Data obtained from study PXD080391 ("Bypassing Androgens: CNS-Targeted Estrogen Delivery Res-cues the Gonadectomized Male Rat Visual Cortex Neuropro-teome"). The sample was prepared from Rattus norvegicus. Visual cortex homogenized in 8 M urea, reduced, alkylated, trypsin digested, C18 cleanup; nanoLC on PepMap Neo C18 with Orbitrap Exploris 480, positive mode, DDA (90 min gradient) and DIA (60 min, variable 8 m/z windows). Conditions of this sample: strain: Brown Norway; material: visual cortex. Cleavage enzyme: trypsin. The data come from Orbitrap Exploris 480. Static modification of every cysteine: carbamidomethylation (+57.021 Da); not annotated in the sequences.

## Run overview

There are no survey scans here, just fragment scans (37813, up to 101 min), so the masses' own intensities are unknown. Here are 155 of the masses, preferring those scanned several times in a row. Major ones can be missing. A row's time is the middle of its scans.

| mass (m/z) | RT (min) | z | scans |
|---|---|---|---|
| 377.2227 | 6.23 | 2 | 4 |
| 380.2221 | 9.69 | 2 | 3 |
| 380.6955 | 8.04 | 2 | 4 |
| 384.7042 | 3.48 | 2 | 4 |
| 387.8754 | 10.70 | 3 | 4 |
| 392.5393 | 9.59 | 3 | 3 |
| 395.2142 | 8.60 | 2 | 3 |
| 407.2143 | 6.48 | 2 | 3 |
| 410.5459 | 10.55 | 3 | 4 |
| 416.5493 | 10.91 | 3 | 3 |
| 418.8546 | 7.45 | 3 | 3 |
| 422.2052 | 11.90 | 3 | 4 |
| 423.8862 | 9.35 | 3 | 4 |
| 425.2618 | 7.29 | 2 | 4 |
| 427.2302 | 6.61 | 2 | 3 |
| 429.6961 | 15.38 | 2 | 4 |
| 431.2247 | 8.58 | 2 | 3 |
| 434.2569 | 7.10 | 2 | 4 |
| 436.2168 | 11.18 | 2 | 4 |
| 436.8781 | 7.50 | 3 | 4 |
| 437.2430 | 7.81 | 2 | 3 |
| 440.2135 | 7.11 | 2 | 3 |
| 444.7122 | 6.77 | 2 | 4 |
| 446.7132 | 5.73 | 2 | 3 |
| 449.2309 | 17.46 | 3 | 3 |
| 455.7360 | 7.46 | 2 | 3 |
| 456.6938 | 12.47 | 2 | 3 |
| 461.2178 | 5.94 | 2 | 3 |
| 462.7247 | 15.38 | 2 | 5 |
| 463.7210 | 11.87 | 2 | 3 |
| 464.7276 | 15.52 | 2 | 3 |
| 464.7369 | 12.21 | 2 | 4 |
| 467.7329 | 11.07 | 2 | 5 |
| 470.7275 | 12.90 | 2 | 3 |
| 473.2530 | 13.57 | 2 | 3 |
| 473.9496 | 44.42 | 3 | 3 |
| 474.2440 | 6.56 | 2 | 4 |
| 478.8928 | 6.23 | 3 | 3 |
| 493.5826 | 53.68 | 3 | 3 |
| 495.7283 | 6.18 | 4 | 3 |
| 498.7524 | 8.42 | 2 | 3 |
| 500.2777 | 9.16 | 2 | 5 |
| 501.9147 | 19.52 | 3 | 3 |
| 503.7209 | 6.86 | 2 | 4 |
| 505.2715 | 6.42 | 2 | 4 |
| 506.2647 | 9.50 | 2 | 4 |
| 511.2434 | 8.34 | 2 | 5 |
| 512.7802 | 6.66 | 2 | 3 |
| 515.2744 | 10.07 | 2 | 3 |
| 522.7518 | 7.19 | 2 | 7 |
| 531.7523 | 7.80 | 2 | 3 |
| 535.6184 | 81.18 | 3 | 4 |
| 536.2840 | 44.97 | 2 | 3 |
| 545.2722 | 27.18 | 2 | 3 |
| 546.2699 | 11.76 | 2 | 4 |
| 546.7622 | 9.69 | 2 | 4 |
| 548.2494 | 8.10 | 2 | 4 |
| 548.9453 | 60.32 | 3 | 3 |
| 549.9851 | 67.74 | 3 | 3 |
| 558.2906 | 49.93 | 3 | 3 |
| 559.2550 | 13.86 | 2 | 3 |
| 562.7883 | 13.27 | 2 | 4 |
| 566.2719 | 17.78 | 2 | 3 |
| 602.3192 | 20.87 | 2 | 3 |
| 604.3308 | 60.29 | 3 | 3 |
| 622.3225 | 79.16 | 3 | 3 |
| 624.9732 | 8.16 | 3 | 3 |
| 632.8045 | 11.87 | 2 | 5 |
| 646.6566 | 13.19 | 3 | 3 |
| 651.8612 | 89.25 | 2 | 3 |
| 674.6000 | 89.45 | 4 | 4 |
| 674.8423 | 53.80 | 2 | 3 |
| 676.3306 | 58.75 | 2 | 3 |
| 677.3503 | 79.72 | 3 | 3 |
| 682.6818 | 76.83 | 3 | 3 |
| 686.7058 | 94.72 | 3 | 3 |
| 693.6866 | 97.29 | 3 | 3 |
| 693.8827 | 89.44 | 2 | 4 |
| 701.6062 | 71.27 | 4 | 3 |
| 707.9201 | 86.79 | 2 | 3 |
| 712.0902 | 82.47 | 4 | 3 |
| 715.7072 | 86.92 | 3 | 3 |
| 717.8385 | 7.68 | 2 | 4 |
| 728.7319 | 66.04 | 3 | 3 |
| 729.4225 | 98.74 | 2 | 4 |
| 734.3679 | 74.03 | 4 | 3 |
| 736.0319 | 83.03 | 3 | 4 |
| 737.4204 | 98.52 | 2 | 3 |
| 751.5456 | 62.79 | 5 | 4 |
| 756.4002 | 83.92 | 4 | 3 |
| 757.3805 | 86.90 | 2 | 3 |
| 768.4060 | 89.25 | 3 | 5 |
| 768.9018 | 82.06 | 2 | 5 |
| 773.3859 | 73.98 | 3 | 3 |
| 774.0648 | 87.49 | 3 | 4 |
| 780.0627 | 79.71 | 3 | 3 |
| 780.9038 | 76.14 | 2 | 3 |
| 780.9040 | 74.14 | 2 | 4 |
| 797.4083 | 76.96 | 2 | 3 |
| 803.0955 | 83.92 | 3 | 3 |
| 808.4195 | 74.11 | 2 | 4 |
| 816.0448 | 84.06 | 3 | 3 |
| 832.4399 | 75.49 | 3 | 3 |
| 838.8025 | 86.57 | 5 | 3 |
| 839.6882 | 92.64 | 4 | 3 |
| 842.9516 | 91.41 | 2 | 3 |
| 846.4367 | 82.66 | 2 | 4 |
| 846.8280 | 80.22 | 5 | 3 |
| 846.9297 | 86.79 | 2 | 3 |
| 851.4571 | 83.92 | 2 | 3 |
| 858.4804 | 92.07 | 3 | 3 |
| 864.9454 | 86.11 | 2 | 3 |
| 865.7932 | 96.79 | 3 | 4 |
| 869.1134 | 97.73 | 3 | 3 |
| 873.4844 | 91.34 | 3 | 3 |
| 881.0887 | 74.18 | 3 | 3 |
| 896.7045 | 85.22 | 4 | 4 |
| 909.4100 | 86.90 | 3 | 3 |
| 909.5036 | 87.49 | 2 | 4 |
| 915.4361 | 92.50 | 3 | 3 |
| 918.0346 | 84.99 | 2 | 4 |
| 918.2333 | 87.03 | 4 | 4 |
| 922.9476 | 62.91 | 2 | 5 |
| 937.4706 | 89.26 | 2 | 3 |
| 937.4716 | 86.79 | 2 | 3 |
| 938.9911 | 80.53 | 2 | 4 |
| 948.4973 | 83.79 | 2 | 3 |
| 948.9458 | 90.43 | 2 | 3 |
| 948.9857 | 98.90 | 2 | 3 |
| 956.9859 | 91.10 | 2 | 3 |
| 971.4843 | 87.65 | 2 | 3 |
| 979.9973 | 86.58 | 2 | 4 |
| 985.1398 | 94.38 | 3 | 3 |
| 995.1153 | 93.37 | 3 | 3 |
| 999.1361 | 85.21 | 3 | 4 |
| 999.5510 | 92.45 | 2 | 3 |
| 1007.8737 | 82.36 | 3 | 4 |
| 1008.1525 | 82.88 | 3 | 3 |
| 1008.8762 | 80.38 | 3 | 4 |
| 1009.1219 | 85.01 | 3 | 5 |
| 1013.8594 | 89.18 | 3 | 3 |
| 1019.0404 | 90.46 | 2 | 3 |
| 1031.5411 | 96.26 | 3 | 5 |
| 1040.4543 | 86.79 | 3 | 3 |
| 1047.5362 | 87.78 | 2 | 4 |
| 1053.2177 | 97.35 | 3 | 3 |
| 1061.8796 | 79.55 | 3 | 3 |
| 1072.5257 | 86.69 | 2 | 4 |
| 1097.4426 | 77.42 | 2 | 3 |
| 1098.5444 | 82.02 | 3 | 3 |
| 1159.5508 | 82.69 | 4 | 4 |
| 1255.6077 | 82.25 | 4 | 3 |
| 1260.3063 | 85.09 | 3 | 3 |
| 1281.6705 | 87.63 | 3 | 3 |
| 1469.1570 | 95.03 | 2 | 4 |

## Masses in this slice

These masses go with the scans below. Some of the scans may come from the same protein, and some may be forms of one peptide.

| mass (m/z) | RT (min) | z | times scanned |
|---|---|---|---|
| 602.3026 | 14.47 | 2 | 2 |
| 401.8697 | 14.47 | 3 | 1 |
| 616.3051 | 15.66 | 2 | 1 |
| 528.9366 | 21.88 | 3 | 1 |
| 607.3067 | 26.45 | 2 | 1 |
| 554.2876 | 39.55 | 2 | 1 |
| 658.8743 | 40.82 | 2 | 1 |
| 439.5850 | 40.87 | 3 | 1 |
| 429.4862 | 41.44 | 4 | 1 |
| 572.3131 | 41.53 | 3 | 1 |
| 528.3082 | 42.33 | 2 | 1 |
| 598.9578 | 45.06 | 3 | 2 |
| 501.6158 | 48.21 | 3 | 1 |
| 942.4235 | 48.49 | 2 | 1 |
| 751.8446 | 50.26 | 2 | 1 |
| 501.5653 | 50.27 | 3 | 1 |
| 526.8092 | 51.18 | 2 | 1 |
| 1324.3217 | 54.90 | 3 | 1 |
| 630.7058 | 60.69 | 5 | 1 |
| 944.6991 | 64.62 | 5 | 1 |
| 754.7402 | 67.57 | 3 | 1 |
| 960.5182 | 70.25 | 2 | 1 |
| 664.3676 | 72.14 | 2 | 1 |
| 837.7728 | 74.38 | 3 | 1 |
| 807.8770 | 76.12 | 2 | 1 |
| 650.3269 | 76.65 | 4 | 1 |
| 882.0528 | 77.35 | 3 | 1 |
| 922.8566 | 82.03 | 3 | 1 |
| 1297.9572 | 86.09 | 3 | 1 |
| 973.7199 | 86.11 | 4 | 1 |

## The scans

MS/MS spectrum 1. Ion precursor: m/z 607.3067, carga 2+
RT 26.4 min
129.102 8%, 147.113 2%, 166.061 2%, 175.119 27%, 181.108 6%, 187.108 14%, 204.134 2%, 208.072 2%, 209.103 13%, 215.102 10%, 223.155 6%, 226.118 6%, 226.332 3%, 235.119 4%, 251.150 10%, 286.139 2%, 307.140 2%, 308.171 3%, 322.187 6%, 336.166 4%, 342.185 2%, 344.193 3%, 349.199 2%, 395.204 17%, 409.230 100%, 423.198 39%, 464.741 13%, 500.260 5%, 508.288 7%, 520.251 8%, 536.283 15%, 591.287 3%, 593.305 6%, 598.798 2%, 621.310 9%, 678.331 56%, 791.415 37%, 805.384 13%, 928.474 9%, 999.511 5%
Marked peaks: 409.230: y3; 678.331: y6; 423.198: b4; 791.415: y7; 175.119: y1; 395.204: a4; 536.283: b5; 187.108: a2; 209.103: internal AH; 805.384: b8; 464.741: y8^2; 251.150: internal HL; 215.102: b2; 621.310: y5; 928.474: y8; 520.251: b10^2; 508.288: a5; 181.108: internal AH-CO; 223.155: internal HL-CO; 593.305: b6; 322.187: internal AHL; 500.260: y9^2; 999.511: y9; 235.119: internal PH; 308.171: internal VAH; 286.139: b3; 598.798: parent-NH3^2
Matches: {"DVAHLGPDPHR": "confident, 99%"}
Source protein: Dihydropyrimidinase-related protein 2 (Dpysl2, A0A8I6ANE0)

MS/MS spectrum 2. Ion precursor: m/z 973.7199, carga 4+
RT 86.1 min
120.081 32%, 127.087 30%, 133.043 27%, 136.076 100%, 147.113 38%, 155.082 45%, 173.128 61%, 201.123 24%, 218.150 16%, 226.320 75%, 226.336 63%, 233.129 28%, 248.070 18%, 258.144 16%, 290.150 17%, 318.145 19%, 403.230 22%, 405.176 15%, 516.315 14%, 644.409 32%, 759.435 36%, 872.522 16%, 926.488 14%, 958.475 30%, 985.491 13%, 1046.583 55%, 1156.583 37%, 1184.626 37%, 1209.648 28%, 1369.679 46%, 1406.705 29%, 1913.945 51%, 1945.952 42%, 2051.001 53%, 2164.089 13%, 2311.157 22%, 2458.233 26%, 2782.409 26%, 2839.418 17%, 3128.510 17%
Marked peaks: 136.076: Imm-Y; 173.128: a2; 1046.583: y10; 2051.001: y18; 1913.945: y17; 1369.679: y12; 155.082: internal GP; 147.113: y1; 759.435: y7; 120.081: Imm-F; 644.409: y6; 127.087: internal GP-CO; 1209.648: y11; 133.043: Imm-C(cam); 2782.409: y24; 2458.233: y21; 201.123: b2; 403.230: y4; 2311.157: y20; 318.145: internal GPY; 248.070: internal SC; 2839.418: y25; 218.150: y2; 872.522: y8; 258.144: b3; 405.176: internal GPYS; 516.315: y5; 2164.089: y19
Matches: {"SLGPYSCSSNGPNLFFIHGPNLYCYSSIDKLNAAK": "confident, 99%"}
Source protein: Hemopexin (Hpx, P20059)

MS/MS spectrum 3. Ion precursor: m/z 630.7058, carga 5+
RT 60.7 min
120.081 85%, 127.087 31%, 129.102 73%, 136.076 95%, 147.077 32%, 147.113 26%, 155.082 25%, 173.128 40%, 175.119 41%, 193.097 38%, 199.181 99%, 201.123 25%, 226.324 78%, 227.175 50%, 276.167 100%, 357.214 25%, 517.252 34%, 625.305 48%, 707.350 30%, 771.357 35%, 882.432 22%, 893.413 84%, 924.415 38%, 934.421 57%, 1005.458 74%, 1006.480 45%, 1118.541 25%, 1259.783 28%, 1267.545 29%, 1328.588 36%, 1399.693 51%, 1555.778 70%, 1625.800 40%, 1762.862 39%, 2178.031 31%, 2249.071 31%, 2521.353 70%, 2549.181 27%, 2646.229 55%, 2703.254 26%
Marked peaks: 276.167: y2; 199.181: a2; 136.076: Imm-Y; 120.081: Imm-F; 2646.229: y24; 227.175: b2; 625.305: y5; 175.119: y1; 1625.800: y14; 1762.862: y15; 924.415: y8; 127.087: internal GP-CO; 2249.071: y20; 2178.031: y19; 2549.181: y23; 2703.254: y25; 155.082: internal GP
Matches: {"LLGYGPGDQASEAQHGFLLRDPSDHPDTR": "probable, 90%"}
Source protein: UMP-CMP kinase 2, mitochondrial (Cmpk2, D3ZC63)

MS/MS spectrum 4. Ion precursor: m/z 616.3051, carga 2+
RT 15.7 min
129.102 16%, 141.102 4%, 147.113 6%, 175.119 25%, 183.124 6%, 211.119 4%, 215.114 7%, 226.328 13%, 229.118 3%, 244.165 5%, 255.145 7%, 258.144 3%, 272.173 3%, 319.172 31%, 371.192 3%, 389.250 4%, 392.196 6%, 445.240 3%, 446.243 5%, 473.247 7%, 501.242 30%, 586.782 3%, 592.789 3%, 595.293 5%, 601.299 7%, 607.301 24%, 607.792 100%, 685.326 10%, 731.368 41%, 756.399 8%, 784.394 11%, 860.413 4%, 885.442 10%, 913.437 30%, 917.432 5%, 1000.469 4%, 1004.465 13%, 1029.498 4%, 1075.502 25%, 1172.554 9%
Marked peaks: 607.792: parent-NH3^2; 731.368: y7; 319.172: y3; 501.242: b5; 913.437: b9; 1075.502: y11; 175.119: y1; 607.301: parent-H2O^2; 1004.465: y10; 784.394: b8; 685.326: b7; 885.442: a9; 756.399: a8; 215.114: y2-NH3; 473.247: a5; 917.432: y9; 1000.469: b10; 211.119: b2-NH3; 860.413: y8; 229.118: internal VE
Matches: {"RASGEPSVESGR": "confident, 99%"}
Source protein: Dihydropyrimidinase-related protein 2 (Dpysl2, A0A8I6ANE0)

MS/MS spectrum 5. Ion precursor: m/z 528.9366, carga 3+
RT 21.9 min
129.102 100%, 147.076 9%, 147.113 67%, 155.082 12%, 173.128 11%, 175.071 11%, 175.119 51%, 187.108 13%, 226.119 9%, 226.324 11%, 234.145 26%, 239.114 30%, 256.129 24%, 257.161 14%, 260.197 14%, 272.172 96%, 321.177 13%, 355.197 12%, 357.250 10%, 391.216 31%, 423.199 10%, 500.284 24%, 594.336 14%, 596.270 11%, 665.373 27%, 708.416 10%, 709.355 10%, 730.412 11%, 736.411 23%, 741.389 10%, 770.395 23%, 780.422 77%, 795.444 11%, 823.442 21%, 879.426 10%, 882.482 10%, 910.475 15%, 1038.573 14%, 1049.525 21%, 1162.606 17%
Compared with scan 1, this peptide measures about 371.19 Da heavier. Recurring here: scan 1's b4 and y1. Moved by the same mass: scan 1's y3 to 780.422 (y6 here), y6 to 1049.525 (y9 here), y7 to 1162.606 (y10 here).
Marked peaks: 780.422: y6; 175.119: y1; 1049.525: y9; 1162.606: y10; 187.108: a2; 423.199: b4
Matches: {"DVAHLGPDPHRQSR": "probable, 90%"}
Source protein: Dihydropyrimidinase-related protein 2 (Dpysl2, A0A8I6ANE0)

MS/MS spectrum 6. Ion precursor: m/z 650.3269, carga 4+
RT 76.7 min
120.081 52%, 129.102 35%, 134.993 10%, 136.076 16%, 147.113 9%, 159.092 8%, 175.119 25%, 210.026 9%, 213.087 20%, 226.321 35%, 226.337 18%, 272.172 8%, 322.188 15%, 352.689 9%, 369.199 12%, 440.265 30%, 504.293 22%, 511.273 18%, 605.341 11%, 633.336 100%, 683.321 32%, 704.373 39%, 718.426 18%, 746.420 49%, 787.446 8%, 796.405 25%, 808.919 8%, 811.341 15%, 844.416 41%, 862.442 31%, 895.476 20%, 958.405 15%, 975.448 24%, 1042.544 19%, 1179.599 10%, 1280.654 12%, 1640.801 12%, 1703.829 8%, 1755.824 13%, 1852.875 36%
Marked peaks: 633.336: b5; 120.081: Imm-F; 746.420: b6; 1852.875: y17; 683.321: y7; 175.119: y1; 796.405: y8; 504.293: b4; 213.087: internal PD; 895.476: y9; 1042.544: y10; 718.426: a6; 511.273: y5; 1755.824: y16; 1640.801: y15; 1280.654: y12; 369.199: y3; 605.341: a5; 1179.599: y11; 1703.829: b14
Matches: {"RFTVELPDCSLTHFVLGDAAGHR": "confident, 99%"}
Source protein: UMP-CMP kinase 2, mitochondrial (Cmpk2, D3ZC63)

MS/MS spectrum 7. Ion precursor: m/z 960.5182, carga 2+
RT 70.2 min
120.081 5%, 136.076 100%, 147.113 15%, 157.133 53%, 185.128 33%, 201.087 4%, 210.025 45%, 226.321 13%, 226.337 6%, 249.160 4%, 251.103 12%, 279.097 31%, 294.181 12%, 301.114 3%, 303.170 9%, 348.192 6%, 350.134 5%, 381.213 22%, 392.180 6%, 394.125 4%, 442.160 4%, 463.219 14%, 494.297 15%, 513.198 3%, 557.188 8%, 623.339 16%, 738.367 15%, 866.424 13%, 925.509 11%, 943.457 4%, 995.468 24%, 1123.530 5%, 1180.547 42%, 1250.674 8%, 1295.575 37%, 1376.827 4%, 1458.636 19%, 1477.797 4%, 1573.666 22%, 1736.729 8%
Marked peaks: -
Matches: no reliable match

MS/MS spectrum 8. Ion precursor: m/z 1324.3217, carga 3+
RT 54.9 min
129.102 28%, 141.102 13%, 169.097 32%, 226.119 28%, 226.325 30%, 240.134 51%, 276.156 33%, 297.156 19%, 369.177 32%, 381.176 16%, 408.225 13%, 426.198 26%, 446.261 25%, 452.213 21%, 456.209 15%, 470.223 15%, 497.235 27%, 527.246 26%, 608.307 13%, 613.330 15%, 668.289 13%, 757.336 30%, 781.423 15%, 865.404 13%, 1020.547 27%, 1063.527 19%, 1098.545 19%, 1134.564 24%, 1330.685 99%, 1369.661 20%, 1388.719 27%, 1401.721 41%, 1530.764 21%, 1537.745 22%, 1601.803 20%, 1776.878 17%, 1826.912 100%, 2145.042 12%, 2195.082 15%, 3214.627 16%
Marked peaks: -
Matches: unidentified

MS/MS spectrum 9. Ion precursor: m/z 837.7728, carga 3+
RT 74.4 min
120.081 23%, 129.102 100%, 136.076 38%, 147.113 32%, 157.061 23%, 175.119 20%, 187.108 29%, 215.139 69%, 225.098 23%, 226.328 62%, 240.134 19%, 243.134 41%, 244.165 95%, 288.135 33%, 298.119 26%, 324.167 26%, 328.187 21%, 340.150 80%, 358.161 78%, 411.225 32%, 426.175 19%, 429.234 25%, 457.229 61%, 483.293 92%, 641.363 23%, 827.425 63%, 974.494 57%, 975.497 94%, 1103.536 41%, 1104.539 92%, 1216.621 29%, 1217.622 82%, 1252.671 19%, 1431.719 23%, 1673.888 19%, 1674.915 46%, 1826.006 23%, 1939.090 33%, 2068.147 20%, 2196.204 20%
Marked peaks: 129.102: y1-H2O; 288.135: a2; 1939.090: y17; 147.113: y1; 298.119: b2-H2O; 1826.006: y16; 2068.147: y18; 2196.204: y19; 426.175: b3-H2O
Matches: {"EWQELDDAEKAQREPLLTLVK": "probable, 90%"}
Source protein: 26S proteasome non-ATPase regulatory subunit 2 (Psmd2, Q4FZT9)
Probable second peptide in the scan: EIDVLEFGESAPAAPK [z=2] - 243.134: b2; 244.165: y2; 358.161: b3; 457.229: b4; 483.293: y5; 641.363: y7; 827.425: y9; 974.494: y10; 1103.536: y11; 1216.621: y12

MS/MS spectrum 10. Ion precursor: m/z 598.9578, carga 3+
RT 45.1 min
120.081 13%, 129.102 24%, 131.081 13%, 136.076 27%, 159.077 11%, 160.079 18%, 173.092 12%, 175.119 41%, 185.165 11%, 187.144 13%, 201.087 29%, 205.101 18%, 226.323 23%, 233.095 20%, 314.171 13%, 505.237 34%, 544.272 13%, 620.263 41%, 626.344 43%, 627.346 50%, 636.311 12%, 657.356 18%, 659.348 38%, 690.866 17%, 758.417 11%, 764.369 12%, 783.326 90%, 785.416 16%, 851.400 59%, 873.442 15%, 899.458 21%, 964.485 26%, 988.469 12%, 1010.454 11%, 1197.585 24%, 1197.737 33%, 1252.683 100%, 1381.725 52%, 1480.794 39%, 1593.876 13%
Marked peaks: 783.326: y6; 175.119: y1; 620.263: y5; 505.237: y4; 136.076: Imm-Y; 899.458: b9; 657.356: b7; 785.416: b8; 544.272: b6; 131.081: a2; 314.171: internal EAL; 159.077: b2; 1010.454: y8
Matches: {"ASGKEALQNIYDQSDR": "confident, 99%"}
Source protein: Dihydropyrimidinase-related protein 2 (Dpysl2, A0A8I6ANE0)
Probable second peptide in the scan: MTISQQEFGR [z=2] - 233.095: b2; 636.311: y5; 764.369: y6; 851.400: y7; 964.485: y8

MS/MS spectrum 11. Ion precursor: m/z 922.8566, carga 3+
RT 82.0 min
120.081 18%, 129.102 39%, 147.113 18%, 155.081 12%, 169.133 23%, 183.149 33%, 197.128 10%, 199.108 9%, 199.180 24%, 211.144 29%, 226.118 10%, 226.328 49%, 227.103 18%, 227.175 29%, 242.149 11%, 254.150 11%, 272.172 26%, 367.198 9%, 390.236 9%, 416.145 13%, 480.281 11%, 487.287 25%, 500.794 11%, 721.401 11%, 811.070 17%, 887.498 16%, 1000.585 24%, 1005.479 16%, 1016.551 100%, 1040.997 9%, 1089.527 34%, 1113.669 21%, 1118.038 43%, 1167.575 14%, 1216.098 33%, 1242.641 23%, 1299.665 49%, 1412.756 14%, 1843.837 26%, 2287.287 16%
Marked peaks: 1016.551: y10; 1299.665: y13; 129.102: y1-H2O; 183.149: a2; 211.144: b2; 227.175: internal LL; 487.287: y5; 199.180: internal LL-CO; 1000.585: b11; 1242.641: y12; 1113.669: b12; 147.113: y1; 227.103: internal PE; 2287.287: y23; 887.498: b10; 1412.756: y14; 155.081: internal PG; 721.401: y7; 480.281: b5; 254.150: internal PGV; 242.149: internal LQ; 226.118: internal APG; 367.198: internal PPTA; 199.108: internal PT; 390.236: y4
Matches: {"LPPTAPGVGPLLLQLGPEPPTPHPGVSK": "probable, 90%"}
Source protein: SH3 and multiple ankyrin repeat domains protein 1 (Shank1, Q9WV48)

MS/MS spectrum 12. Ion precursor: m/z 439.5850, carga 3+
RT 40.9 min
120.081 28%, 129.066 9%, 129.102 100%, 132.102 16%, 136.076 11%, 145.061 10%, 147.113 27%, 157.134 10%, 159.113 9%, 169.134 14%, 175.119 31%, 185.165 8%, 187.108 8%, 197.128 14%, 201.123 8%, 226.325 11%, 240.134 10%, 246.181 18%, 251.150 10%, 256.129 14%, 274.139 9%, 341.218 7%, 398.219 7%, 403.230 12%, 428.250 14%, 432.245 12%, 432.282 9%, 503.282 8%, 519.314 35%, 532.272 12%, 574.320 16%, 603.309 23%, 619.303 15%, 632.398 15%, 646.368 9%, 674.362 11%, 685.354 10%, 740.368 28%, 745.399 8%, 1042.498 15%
Marked peaks: 129.102: y1-H2O; 519.314: y5; 147.113: y1; 246.181: y2; 632.398: y6; 428.250: b4; 256.129: internal SSV-H2O; 685.354: b6; 432.282: y4; 274.139: internal SSV
Matches: {"KLADEQLSSVVK": "confident, 99%"}
Source protein: sn-1-specific diacylglycerol lipase ABHD11 (Abhd11, A0A8I6AS56)

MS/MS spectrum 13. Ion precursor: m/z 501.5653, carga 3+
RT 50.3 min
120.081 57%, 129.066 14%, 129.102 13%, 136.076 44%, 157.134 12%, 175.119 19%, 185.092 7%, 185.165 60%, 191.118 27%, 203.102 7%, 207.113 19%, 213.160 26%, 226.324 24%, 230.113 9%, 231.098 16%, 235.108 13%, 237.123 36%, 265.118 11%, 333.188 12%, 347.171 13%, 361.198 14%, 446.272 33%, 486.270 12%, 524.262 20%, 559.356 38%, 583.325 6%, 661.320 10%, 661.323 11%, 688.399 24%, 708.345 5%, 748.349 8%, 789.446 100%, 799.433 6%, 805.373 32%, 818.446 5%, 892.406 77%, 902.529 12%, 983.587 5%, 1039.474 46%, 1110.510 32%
Marked peaks: 892.406: y7; 120.081: Imm-F; 1039.474: y8; 136.076: Imm-Y; 237.123: internal TY-CO; 1110.510: y9; 805.373: y6; 524.262: y3; 207.113: internal YA-CO; 175.119: y1; 129.066: b2; 361.198: y2; 235.108: internal YA; 265.118: internal TY; 661.320: y4; 230.113: b3; 748.349: y5
Matches: {"GATYAFSGSHYWR": "confident, 99%"}
Source protein: Hemopexin (Hpx, P20059)
Probable second peptide in the scan: VLTEIIASR [z=2] - 213.160: b2; 333.188: y3; 446.272: y4; 559.356: y5; 688.399: y6; 789.446: y7; 902.529: y8

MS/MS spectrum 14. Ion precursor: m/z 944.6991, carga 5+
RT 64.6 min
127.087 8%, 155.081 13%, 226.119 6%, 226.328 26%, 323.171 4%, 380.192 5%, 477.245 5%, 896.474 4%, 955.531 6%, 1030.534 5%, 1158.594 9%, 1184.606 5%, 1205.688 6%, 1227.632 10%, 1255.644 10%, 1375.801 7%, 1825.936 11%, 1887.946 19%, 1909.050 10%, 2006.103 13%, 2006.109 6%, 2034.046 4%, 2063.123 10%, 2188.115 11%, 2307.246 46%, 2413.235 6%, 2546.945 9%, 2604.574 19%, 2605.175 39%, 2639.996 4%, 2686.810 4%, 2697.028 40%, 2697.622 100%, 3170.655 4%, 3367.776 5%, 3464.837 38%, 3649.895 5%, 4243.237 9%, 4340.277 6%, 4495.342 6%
Marked peaks: -
Matches: unidentified

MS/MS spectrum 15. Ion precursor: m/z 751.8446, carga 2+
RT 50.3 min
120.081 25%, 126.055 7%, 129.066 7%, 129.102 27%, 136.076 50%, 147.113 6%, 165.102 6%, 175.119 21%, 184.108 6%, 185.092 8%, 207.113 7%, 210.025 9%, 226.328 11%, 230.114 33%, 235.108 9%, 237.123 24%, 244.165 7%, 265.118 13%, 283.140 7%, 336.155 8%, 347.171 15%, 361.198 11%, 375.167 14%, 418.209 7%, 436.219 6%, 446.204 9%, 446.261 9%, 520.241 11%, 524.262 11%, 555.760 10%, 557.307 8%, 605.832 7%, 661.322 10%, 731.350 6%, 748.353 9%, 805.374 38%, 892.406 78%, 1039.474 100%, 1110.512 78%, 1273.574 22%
The same neutral mass as scan 13, in a different charge state and at about the same time. Recurring here: scan 13's y2, y3, y4, y5, y6, y7, y8 and y9.
Marked peaks: 1039.474: y8; 892.406: y7; 1110.512: y9; 136.076: Imm-Y; 805.374: y6; 230.114: b3; 120.081: Imm-F; 237.123: internal TY-CO; 1273.574: y10; 175.119: y1; 375.167: b4-H2O; 265.118: internal TY; 361.198: y2; 524.262: y3; 520.241: y8^2; 661.322: y4; 555.760: y9^2; 446.204: b5-H2O; 235.108: internal YA; 748.353: y5; 336.155: internal ATY; 207.113: internal YA-CO; 129.066: b2
Matches: {"GATYAFSGSHYWR": "confident, 99%"}
Source protein: Hemopexin (Hpx, P20059)

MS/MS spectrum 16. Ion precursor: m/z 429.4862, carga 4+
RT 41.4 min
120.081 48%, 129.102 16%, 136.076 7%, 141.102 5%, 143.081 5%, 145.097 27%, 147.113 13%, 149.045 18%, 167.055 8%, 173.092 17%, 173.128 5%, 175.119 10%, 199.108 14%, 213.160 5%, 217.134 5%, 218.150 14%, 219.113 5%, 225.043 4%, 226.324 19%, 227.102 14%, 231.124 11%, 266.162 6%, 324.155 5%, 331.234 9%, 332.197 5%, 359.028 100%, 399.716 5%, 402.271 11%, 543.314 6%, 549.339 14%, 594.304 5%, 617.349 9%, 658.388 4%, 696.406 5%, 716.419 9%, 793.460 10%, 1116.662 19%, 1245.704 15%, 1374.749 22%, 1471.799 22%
Marked peaks: 145.097: a2; 1374.749: y11; 1471.799: y12; 1116.662: y9; 173.092: b2; 1245.704: y10; 175.119: y1
Matches: {"TAAPEEPERLPLHVR": "probable, 90%"}
Source protein: SH3 and multiple ankyrin repeat domains protein 1 (Shank1, Q9WV48)
Probable second peptide in the scan: KHPEPFFALAK [z=3] - 147.113: y1; 218.150: y2; 266.162: b2; 331.234: y3; 402.271: y4; 549.339: y5; 696.406: y6; 793.460: y7

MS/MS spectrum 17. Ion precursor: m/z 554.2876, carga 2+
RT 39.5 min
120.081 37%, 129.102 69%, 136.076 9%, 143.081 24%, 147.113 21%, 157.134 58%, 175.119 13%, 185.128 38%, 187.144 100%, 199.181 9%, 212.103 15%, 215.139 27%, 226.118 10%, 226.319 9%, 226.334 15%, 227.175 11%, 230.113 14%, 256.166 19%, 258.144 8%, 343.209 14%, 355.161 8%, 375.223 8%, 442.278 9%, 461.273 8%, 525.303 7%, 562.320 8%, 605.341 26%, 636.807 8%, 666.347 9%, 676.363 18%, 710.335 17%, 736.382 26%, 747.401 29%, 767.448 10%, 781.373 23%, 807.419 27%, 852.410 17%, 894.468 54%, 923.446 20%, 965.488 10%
Marked peaks: 807.419: y7; 736.382: y6; 605.341: y5; 143.081: b2; 212.103: b3-H2O; 343.209: y3; 230.113: b3; 175.119: y1; 965.488: y9; 136.076: Imm-Y; 442.278: y4
Matches: {"AASAAMYVPAR": "probable, 90%"}
Source protein: SH3 and multiple ankyrin repeat domains protein 1 (Shank1, Q9WV48)
Probable second peptide in the scan: ALAAAGYDVEK [z=2] - 147.113: y1; 185.128: b2; 256.166: b3; 375.223: y3; 710.335: y6; 781.373: y7; 852.410: y8; 923.446: y9

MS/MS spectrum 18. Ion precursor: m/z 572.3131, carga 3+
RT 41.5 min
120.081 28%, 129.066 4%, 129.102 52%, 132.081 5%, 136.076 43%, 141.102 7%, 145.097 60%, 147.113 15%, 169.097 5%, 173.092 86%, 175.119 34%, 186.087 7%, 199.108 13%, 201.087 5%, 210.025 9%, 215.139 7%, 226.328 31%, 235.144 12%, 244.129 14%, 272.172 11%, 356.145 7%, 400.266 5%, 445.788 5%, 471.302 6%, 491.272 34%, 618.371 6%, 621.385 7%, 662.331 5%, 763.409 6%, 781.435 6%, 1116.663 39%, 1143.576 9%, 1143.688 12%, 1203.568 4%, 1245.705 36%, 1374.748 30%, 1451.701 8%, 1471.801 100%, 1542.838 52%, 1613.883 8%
Same neutral mass as scan 16, in a different charge state and at about the same time. The peaks in common include scan 16's b2, y1, y9, y10, y11 and y12.
Marked peaks: 1471.801: y12; 173.092: b2; 145.097: a2; 1542.838: y13; 1116.663: y9; 1245.705: y10; 491.272: y12^3; 175.119: y1; 1374.748: y11; 244.129: b3; 1613.883: y14; 356.145: internal PEE; 141.102: internal AP-CO; 621.385: y5; 763.409: y13-NH3^2; 169.097: internal AP; 445.788: y7^2
Matches: {"TAAPEEPERLPLHVR": "confident, 99%"}
Source protein: SH3 and multiple ankyrin repeat domains protein 1 (Shank1, Q9WV48)

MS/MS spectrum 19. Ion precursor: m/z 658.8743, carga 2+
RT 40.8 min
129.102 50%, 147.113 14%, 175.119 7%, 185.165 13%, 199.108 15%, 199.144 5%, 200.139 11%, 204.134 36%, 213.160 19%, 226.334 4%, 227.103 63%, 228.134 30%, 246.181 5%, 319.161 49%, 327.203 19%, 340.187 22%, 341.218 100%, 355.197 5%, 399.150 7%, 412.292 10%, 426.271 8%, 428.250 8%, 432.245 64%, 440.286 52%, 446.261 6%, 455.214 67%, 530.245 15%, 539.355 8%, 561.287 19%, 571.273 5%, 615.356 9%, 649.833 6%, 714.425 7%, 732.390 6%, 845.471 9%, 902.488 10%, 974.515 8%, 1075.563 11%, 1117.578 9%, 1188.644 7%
The same neutral mass as scan 12, at another charge and at about the same time. The peaks in common include scan 12's b4, y1 and y2.
Marked peaks: 129.102: y1-H2O; 147.113: y1; 1075.563: y10; 428.250: b4; 1188.644: y11; 246.181: y2
Matches: {"KLADEQLSSVVK": "probable, 90%"}
Source protein: sn-1-specific diacylglycerol lipase ABHD11 (Abhd11, A0A8I6AS56)

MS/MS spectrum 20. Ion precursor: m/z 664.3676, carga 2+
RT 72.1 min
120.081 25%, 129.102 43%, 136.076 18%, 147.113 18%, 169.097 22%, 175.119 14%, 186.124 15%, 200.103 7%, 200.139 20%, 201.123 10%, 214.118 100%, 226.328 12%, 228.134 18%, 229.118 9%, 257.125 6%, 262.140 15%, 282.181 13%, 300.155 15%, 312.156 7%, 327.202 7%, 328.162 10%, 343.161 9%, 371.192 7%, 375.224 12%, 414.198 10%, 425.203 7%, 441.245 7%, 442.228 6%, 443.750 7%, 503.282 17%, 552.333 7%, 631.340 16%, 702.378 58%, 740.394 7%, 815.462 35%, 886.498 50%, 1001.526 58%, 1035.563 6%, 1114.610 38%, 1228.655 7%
Marked peaks: 214.118: b2; 702.378: y6; 1001.526: y9; 886.498: y8; 129.102: y1-H2O; 1114.610: y10; 815.462: y7; 200.139: internal NL-CO; 147.113: y1; 228.134: internal NL; 503.282: y4; 631.340: y5; 300.155: internal LDA; 186.124: a2; 262.140: y2; 375.224: y3; 328.162: internal AQQ; 414.198: internal NLDA; 201.123: internal LD-CO; 229.118: internal LD; 343.161: internal NLD; 425.203: b4-NH3; 1228.655: y11; 327.202: b3; 371.192: internal DALA; 441.245: internal LAQQ; 200.103: internal AQ; 443.750: y8^2; 257.125: internal QQ; 442.228: b4
Matches: {"VNLDALAQQLDK": "confident, 99%"}
Source protein: sn-1-specific diacylglycerol lipase ABHD11 (Abhd11, A0A8I6AS56)

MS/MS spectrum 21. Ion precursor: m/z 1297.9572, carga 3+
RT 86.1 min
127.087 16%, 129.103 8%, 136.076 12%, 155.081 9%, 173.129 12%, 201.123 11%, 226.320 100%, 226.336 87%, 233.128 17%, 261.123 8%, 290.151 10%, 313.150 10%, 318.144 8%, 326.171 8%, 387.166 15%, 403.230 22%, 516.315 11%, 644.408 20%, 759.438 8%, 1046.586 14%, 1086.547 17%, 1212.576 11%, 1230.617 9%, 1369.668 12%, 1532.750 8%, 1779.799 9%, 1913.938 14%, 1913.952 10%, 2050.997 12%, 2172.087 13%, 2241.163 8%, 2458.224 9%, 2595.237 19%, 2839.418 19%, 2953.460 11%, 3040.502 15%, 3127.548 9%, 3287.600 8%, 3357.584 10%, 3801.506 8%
Same neutral mass as scan 2, at another charge and at about the same time. Shared peaks include scan 2's y6, y7, y10, y12, y17, y18, y21 and y25.
Marked peaks: 403.230: y4; 644.408: y6; 2839.418: y25; 3040.502: y27; 1913.938: y17; 1046.586: y10; 1369.668: y12; 136.076: Imm-Y; 2050.997: y18; 173.129: a2; 516.315: y5; 2953.460: y26; 201.123: b2; 3357.584: y30-NH3; 2458.224: y21; 3127.548: y28; 759.438: y7; 3287.600: y29; 129.103: y1-H2O; 1532.750: y13; 318.144: internal GPY
Matches: {"SLGPYSCSSNGPNLFFIHGPNLYCYSSIDKLNAAK": "probable, 90%"}
Source protein: Hemopexin (Hpx, P20059)

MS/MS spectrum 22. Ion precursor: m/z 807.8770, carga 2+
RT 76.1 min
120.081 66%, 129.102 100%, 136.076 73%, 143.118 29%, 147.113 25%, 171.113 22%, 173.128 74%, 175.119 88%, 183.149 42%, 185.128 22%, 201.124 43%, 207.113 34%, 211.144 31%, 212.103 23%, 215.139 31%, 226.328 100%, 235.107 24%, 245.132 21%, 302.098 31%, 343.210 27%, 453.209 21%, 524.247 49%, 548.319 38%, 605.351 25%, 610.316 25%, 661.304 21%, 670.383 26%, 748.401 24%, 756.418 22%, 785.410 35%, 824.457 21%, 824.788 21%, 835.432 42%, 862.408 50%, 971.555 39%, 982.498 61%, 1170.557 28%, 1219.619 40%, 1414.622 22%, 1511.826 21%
Marked peaks: 175.119: y1; 173.128: a2; 136.076: Imm-Y; 120.081: Imm-F; 982.498: y8; 201.124: b2; 835.432: y7; 548.319: y4; 302.098: internal DEG; 1170.557: y10; 748.401: y6; 1414.622: y12
Matches: {"SIDEGMFSAEPYLR": "confident, 99%"}
Source protein: SH3 and multiple ankyrin repeat domains protein 1 (Shank1, Q9WV48)

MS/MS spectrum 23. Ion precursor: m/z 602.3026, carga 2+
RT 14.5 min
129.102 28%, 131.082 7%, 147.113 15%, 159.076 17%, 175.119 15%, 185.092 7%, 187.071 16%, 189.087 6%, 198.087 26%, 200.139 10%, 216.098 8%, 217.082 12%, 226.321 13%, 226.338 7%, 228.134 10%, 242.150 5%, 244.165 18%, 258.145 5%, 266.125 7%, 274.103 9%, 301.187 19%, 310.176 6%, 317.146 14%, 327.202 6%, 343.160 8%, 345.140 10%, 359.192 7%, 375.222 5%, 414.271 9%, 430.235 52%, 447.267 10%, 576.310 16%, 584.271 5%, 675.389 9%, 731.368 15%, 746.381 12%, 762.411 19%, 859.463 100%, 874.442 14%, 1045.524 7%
Marked peaks: 859.463: y8; 430.235: y8^2; 129.102: y1-H2O; 198.087: b3-H2O; 762.411: y7; 159.076: b2; 187.071: internal GE; 576.310: y5; 147.113: y1; 317.146: a4; 217.082: internal ES; 345.140: b4; 447.267: y4; 274.103: internal SGE; 216.098: b3; 185.092: internal PS; 1045.524: y10; 131.082: a2; 189.087: internal ES-CO
Matches: {"ASGEPSVESGRK": "confident, 99%"}
Source protein: Dihydropyrimidinase-related protein 2 (Dpysl2, A0A8I6ANE0)

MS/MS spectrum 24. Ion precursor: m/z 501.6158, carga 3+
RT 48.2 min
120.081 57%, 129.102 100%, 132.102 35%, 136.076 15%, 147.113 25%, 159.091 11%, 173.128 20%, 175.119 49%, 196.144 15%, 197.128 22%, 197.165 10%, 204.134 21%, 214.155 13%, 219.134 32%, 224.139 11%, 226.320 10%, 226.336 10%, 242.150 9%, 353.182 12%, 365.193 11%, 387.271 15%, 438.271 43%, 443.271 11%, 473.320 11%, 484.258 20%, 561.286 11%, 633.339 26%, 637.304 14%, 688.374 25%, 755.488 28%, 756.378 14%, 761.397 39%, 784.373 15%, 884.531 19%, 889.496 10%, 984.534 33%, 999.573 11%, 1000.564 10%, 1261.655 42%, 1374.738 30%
Marked peaks: 120.081: Imm-F; 175.119: y1; 1261.655: y10; 1374.738: y11; 755.488: y6; 884.531: y7
Matches: {"KLFDDEPTIIRR": "confident, 99%"}
Source protein: UMP-CMP kinase 2, mitochondrial (Cmpk2, D3ZC63)

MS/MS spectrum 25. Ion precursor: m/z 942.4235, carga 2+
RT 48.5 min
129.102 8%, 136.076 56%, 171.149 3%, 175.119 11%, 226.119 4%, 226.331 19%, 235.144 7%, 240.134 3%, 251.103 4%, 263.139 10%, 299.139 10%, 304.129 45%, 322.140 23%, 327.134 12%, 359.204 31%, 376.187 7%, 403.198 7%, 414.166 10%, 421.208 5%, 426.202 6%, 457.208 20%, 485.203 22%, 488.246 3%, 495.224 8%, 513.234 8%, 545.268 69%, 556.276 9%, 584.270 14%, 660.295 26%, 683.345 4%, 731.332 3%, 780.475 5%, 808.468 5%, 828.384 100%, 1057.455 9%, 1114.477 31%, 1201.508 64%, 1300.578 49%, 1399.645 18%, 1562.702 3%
Marked peaks: -
Matches: unidentified

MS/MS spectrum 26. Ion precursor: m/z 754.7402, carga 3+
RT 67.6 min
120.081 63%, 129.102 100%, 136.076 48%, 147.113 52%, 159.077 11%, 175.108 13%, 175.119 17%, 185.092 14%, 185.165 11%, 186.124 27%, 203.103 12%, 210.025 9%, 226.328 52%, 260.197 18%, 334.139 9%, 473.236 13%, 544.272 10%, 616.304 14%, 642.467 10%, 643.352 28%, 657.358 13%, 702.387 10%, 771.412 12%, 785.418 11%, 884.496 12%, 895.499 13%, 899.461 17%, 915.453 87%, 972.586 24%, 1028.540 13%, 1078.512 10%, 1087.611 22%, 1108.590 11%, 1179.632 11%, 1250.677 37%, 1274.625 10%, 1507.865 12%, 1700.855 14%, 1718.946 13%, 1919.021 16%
Compared with scan 10, the neutral mass is about 467.35 Da heavier. The peaks in common include scan 10's b2, b6, b7, b8 and b9. Shifted by that mass: that scan's y1 to 642.467 (y5 here), y4 to 972.586 (y8 here), y5 to 1087.611 (y9 here), y6 to 1250.677 (y10 here).
Marked peaks: 129.102: y1-H2O; 147.113: y1; 136.076: Imm-Y; 1250.677: y10; 972.586: y8; 1087.611: y9; 260.197: y2; 899.461: b9; 1919.021: y16; 1718.946: y14; 895.499: y15^2; 473.236: b5; 657.358: b7; 785.418: b8; 159.077: b2; 544.272: b6; 642.467: y5
Matches: {"ASGKEALQNIYDQSDRLLIK": "confident, 99%"}
Source protein: Dihydropyrimidinase-related protein 2 (Dpysl2, A0A8I6ANE0)

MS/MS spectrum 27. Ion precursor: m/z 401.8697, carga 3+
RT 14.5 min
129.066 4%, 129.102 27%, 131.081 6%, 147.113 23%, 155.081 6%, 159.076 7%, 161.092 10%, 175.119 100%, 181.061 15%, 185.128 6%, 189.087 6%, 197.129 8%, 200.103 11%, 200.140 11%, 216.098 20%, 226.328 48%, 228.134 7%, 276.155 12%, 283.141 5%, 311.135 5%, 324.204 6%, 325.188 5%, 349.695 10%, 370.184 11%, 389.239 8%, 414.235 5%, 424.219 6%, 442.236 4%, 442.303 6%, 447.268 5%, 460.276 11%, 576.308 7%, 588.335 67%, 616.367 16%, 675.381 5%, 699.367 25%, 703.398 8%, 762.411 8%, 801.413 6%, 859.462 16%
Same neutral mass as scan 23, at another charge and at about the same time. Recurring here: that scan's b2, b3, y1, y4, y5, y7 and y8.
Marked peaks: 129.102: y1-H2O; 147.113: y1; 216.098: b3; 859.462: y8; 762.411: y7; 576.308: y5; 159.076: b2; 131.081: a2; 675.381: y6; 447.268: y4
Matches: {"ASGEPSVESGRK": "confident, 99%"}
Source protein: Dihydropyrimidinase-related protein 2 (Dpysl2, A0A8I6ANE0)

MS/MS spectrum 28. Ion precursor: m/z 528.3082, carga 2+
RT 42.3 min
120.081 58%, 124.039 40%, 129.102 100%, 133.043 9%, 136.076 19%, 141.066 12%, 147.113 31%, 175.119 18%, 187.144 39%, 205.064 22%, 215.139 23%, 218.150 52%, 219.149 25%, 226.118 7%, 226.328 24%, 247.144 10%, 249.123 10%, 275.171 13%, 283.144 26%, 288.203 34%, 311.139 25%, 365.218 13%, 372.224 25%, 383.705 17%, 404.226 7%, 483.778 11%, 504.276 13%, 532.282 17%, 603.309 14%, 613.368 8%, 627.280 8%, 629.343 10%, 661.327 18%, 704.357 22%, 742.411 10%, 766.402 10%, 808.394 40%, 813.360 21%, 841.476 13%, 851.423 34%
Marked peaks: 129.102: y1-H2O; 187.144: a2; 147.113: y1; 372.224: y3; 215.139: b2; 275.171: y2; 841.476: y8; 742.411: y7; 613.368: y6
Matches: {"TLVEAGLPQK": "confident, 99%"}
Source protein: Heterogeneous nuclear ribonucleoprotein Q (Hnrnpr, Q566E4)

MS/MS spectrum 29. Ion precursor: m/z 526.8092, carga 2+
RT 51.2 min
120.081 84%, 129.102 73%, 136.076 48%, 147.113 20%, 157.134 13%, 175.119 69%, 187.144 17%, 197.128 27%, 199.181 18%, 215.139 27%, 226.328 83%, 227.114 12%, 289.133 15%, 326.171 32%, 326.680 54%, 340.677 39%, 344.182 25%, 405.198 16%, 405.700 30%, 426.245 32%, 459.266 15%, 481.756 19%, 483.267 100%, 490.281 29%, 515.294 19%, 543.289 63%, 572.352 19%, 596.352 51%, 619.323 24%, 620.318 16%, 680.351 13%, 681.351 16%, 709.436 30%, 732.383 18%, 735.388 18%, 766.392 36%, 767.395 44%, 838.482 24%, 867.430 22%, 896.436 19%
Marked peaks: 483.267: y5; 175.119: y1; 596.352: y6; 426.245: y4; 326.171: b3-H2O; 709.436: y7; 197.128: b2-H2O; 215.139: b2; 344.182: b3; 838.482: y8; 187.144: a2
Matches: {"LTELLGPPGR": "confident, 99%"}
Source protein: UMP-CMP kinase 2, mitochondrial (Cmpk2, D3ZC63)
Probable second peptide in the scan: SRLGEHEFEALMR [z=3] - 490.281: y4; 543.289: b5; 619.323: y5; 680.351: b6; 766.392: y6

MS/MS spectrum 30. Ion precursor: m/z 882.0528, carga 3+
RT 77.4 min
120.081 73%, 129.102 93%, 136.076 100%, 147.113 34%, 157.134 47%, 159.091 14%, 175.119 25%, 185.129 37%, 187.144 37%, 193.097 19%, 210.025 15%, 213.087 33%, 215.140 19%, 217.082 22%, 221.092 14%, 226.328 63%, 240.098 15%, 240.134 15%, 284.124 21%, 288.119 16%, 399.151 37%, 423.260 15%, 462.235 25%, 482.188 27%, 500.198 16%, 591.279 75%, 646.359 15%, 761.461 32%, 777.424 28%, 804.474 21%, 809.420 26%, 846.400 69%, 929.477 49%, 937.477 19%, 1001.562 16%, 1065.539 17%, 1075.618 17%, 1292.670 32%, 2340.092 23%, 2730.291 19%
Marked peaks: 136.076: Imm-Y; 129.102: y1-H2O; 591.279: y5; 929.477: y9; 147.113: y1; 240.134: internal PAA
Matches: {"SMTSELEEMEYEQQPAAVPSMEK": "possible, 60%"}
Source protein: a variant or close relative of SH3 and multiple ankyrin repeat domains protein 1 (Shank1, Q9WV48), if the peptide is right

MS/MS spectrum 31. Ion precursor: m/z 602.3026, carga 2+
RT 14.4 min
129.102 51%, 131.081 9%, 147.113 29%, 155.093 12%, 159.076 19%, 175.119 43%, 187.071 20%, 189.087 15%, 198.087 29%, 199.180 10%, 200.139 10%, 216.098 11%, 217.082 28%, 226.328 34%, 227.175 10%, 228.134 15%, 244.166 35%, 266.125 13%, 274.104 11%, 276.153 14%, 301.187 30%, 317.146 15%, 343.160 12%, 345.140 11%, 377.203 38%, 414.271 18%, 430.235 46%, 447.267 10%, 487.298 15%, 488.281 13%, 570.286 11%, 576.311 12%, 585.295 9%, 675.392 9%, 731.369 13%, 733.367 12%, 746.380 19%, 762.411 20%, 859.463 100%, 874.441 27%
Same precursor as scan 23 and at about the same time. Recurring here: that scan's b3, b4, y1, y4, y5, y7, y8 and y8^2.
Marked peaks: 859.463: y8; 129.102: y1-H2O; 430.235: y8^2; 198.087: b3-H2O; 147.113: y1; 762.411: y7; 159.076: b2; 317.146: a4; 576.311: y5; 216.098: b3; 345.140: b4; 274.104: internal SGE; 447.267: y4; 131.081: a2
Matches: {"ASGEPSVESGRK": "confident, 99%"}
Source protein: Dihydropyrimidinase-related protein 2 (Dpysl2, A0A8I6ANE0)

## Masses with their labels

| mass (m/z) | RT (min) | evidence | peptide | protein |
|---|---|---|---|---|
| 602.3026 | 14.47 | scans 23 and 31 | ASGEPSVESGRK | Dpysl2 |
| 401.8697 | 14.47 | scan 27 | ASGEPSVESGRK | Dpysl2 |
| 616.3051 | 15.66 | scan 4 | RASGEPSVESGR | Dpysl2 |
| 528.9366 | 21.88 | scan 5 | DVAHLGPDPHRQSR | Dpysl2 |
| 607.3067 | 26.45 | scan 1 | DVAHLGPDPHR | Dpysl2 |
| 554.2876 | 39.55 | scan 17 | AASAAMYVPAR | Shank1 |
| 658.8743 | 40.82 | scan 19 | KLADEQLSSVVK | Abhd11 |
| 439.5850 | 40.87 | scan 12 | KLADEQLSSVVK | Abhd11 |
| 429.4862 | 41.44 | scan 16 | TAAPEEPERLPLHVR | Shank1 |
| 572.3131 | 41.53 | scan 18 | TAAPEEPERLPLHVR | Shank1 |
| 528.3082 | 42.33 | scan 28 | TLVEAGLPQK | Hnrnpr |
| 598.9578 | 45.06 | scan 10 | ASGKEALQNIYDQSDR | Dpysl2 |
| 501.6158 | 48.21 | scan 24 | KLFDDEPTIIRR | Cmpk2 |
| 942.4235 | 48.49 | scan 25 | unknown | - |
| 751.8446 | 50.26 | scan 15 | GATYAFSGSHYWR | Hpx |
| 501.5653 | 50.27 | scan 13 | GATYAFSGSHYWR | Hpx |
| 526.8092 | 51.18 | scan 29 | LTELLGPPGR | Cmpk2 |
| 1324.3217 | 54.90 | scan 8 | unknown | - |
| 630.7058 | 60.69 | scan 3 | LLGYGPGDQASEAQHGFLLRDPSDHPDTR | Cmpk2 |
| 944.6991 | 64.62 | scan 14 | unknown | - |
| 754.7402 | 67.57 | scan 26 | ASGKEALQNIYDQSDRLLIK | Dpysl2 |
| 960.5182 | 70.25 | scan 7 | unknown | - |
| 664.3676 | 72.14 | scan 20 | VNLDALAQQLDK | Abhd11 |
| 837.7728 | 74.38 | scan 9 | EWQELDDAEKAQREPLLTLVK | Psmd2 |
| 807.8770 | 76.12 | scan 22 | SIDEGMFSAEPYLR | Shank1 |
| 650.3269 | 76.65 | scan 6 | RFTVELPDCSLTHFVLGDAAGHR | Cmpk2 |
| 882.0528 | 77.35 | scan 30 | SMTSELEEMEYEQQPAAVPSMEK (uncertain) | a variant or close relative of Shank1, if the peptide is right |
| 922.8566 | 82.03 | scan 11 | LPPTAPGVGPLLLQLGPEPPTPHPGVSK | Shank1 |
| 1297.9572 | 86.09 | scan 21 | SLGPYSCSSNGPNLFFIHGPNLYCYSSIDKLNAAK | Hpx |
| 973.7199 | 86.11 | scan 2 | SLGPYSCSSNGPNLFFIHGPNLYCYSSIDKLNAAK | Hpx |

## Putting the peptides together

- Scans 1, 4, 5, 10, 23, 26, 27 and 31: 6 peptides of Dihydropyrimidinase-related protein 2 (Dpysl2, A0A8I6ANE0). These scans cover residues 70-96 and 102-121 of its 673 residues.
- Scans 2, 13, 15 and 21: 2 peptides of Hemopexin (Hpx, P20059). These scans cover residues 270-282 and 410-444 of its 460 residues.
- Scans 3, 6, 24 and 29: 4 peptides of UMP-CMP kinase 2, mitochondrial (Cmpk2, D3ZC63). These scans cover residues 36-58, 62-71, 115-143 and 293-304 of its 447 residues.
- Scans 11, 16, 17, 18 and 22: 4 peptides of SH3 and multiple ankyrin repeat domains protein 1 (Shank1, Q9WV48). These scans cover residues 1099-1109, 1291-1304, 1454-1481 and 1485-1499 of its 2167 residues. Scan 30 may belong here too.
- Scans 12, 19 and 20: 2 peptides of sn-1-specific diacylglycerol lipase ABHD11 (Abhd11, A0A8I6AS56). These scans cover residues 227-238 and 261-272 of its 342 residues.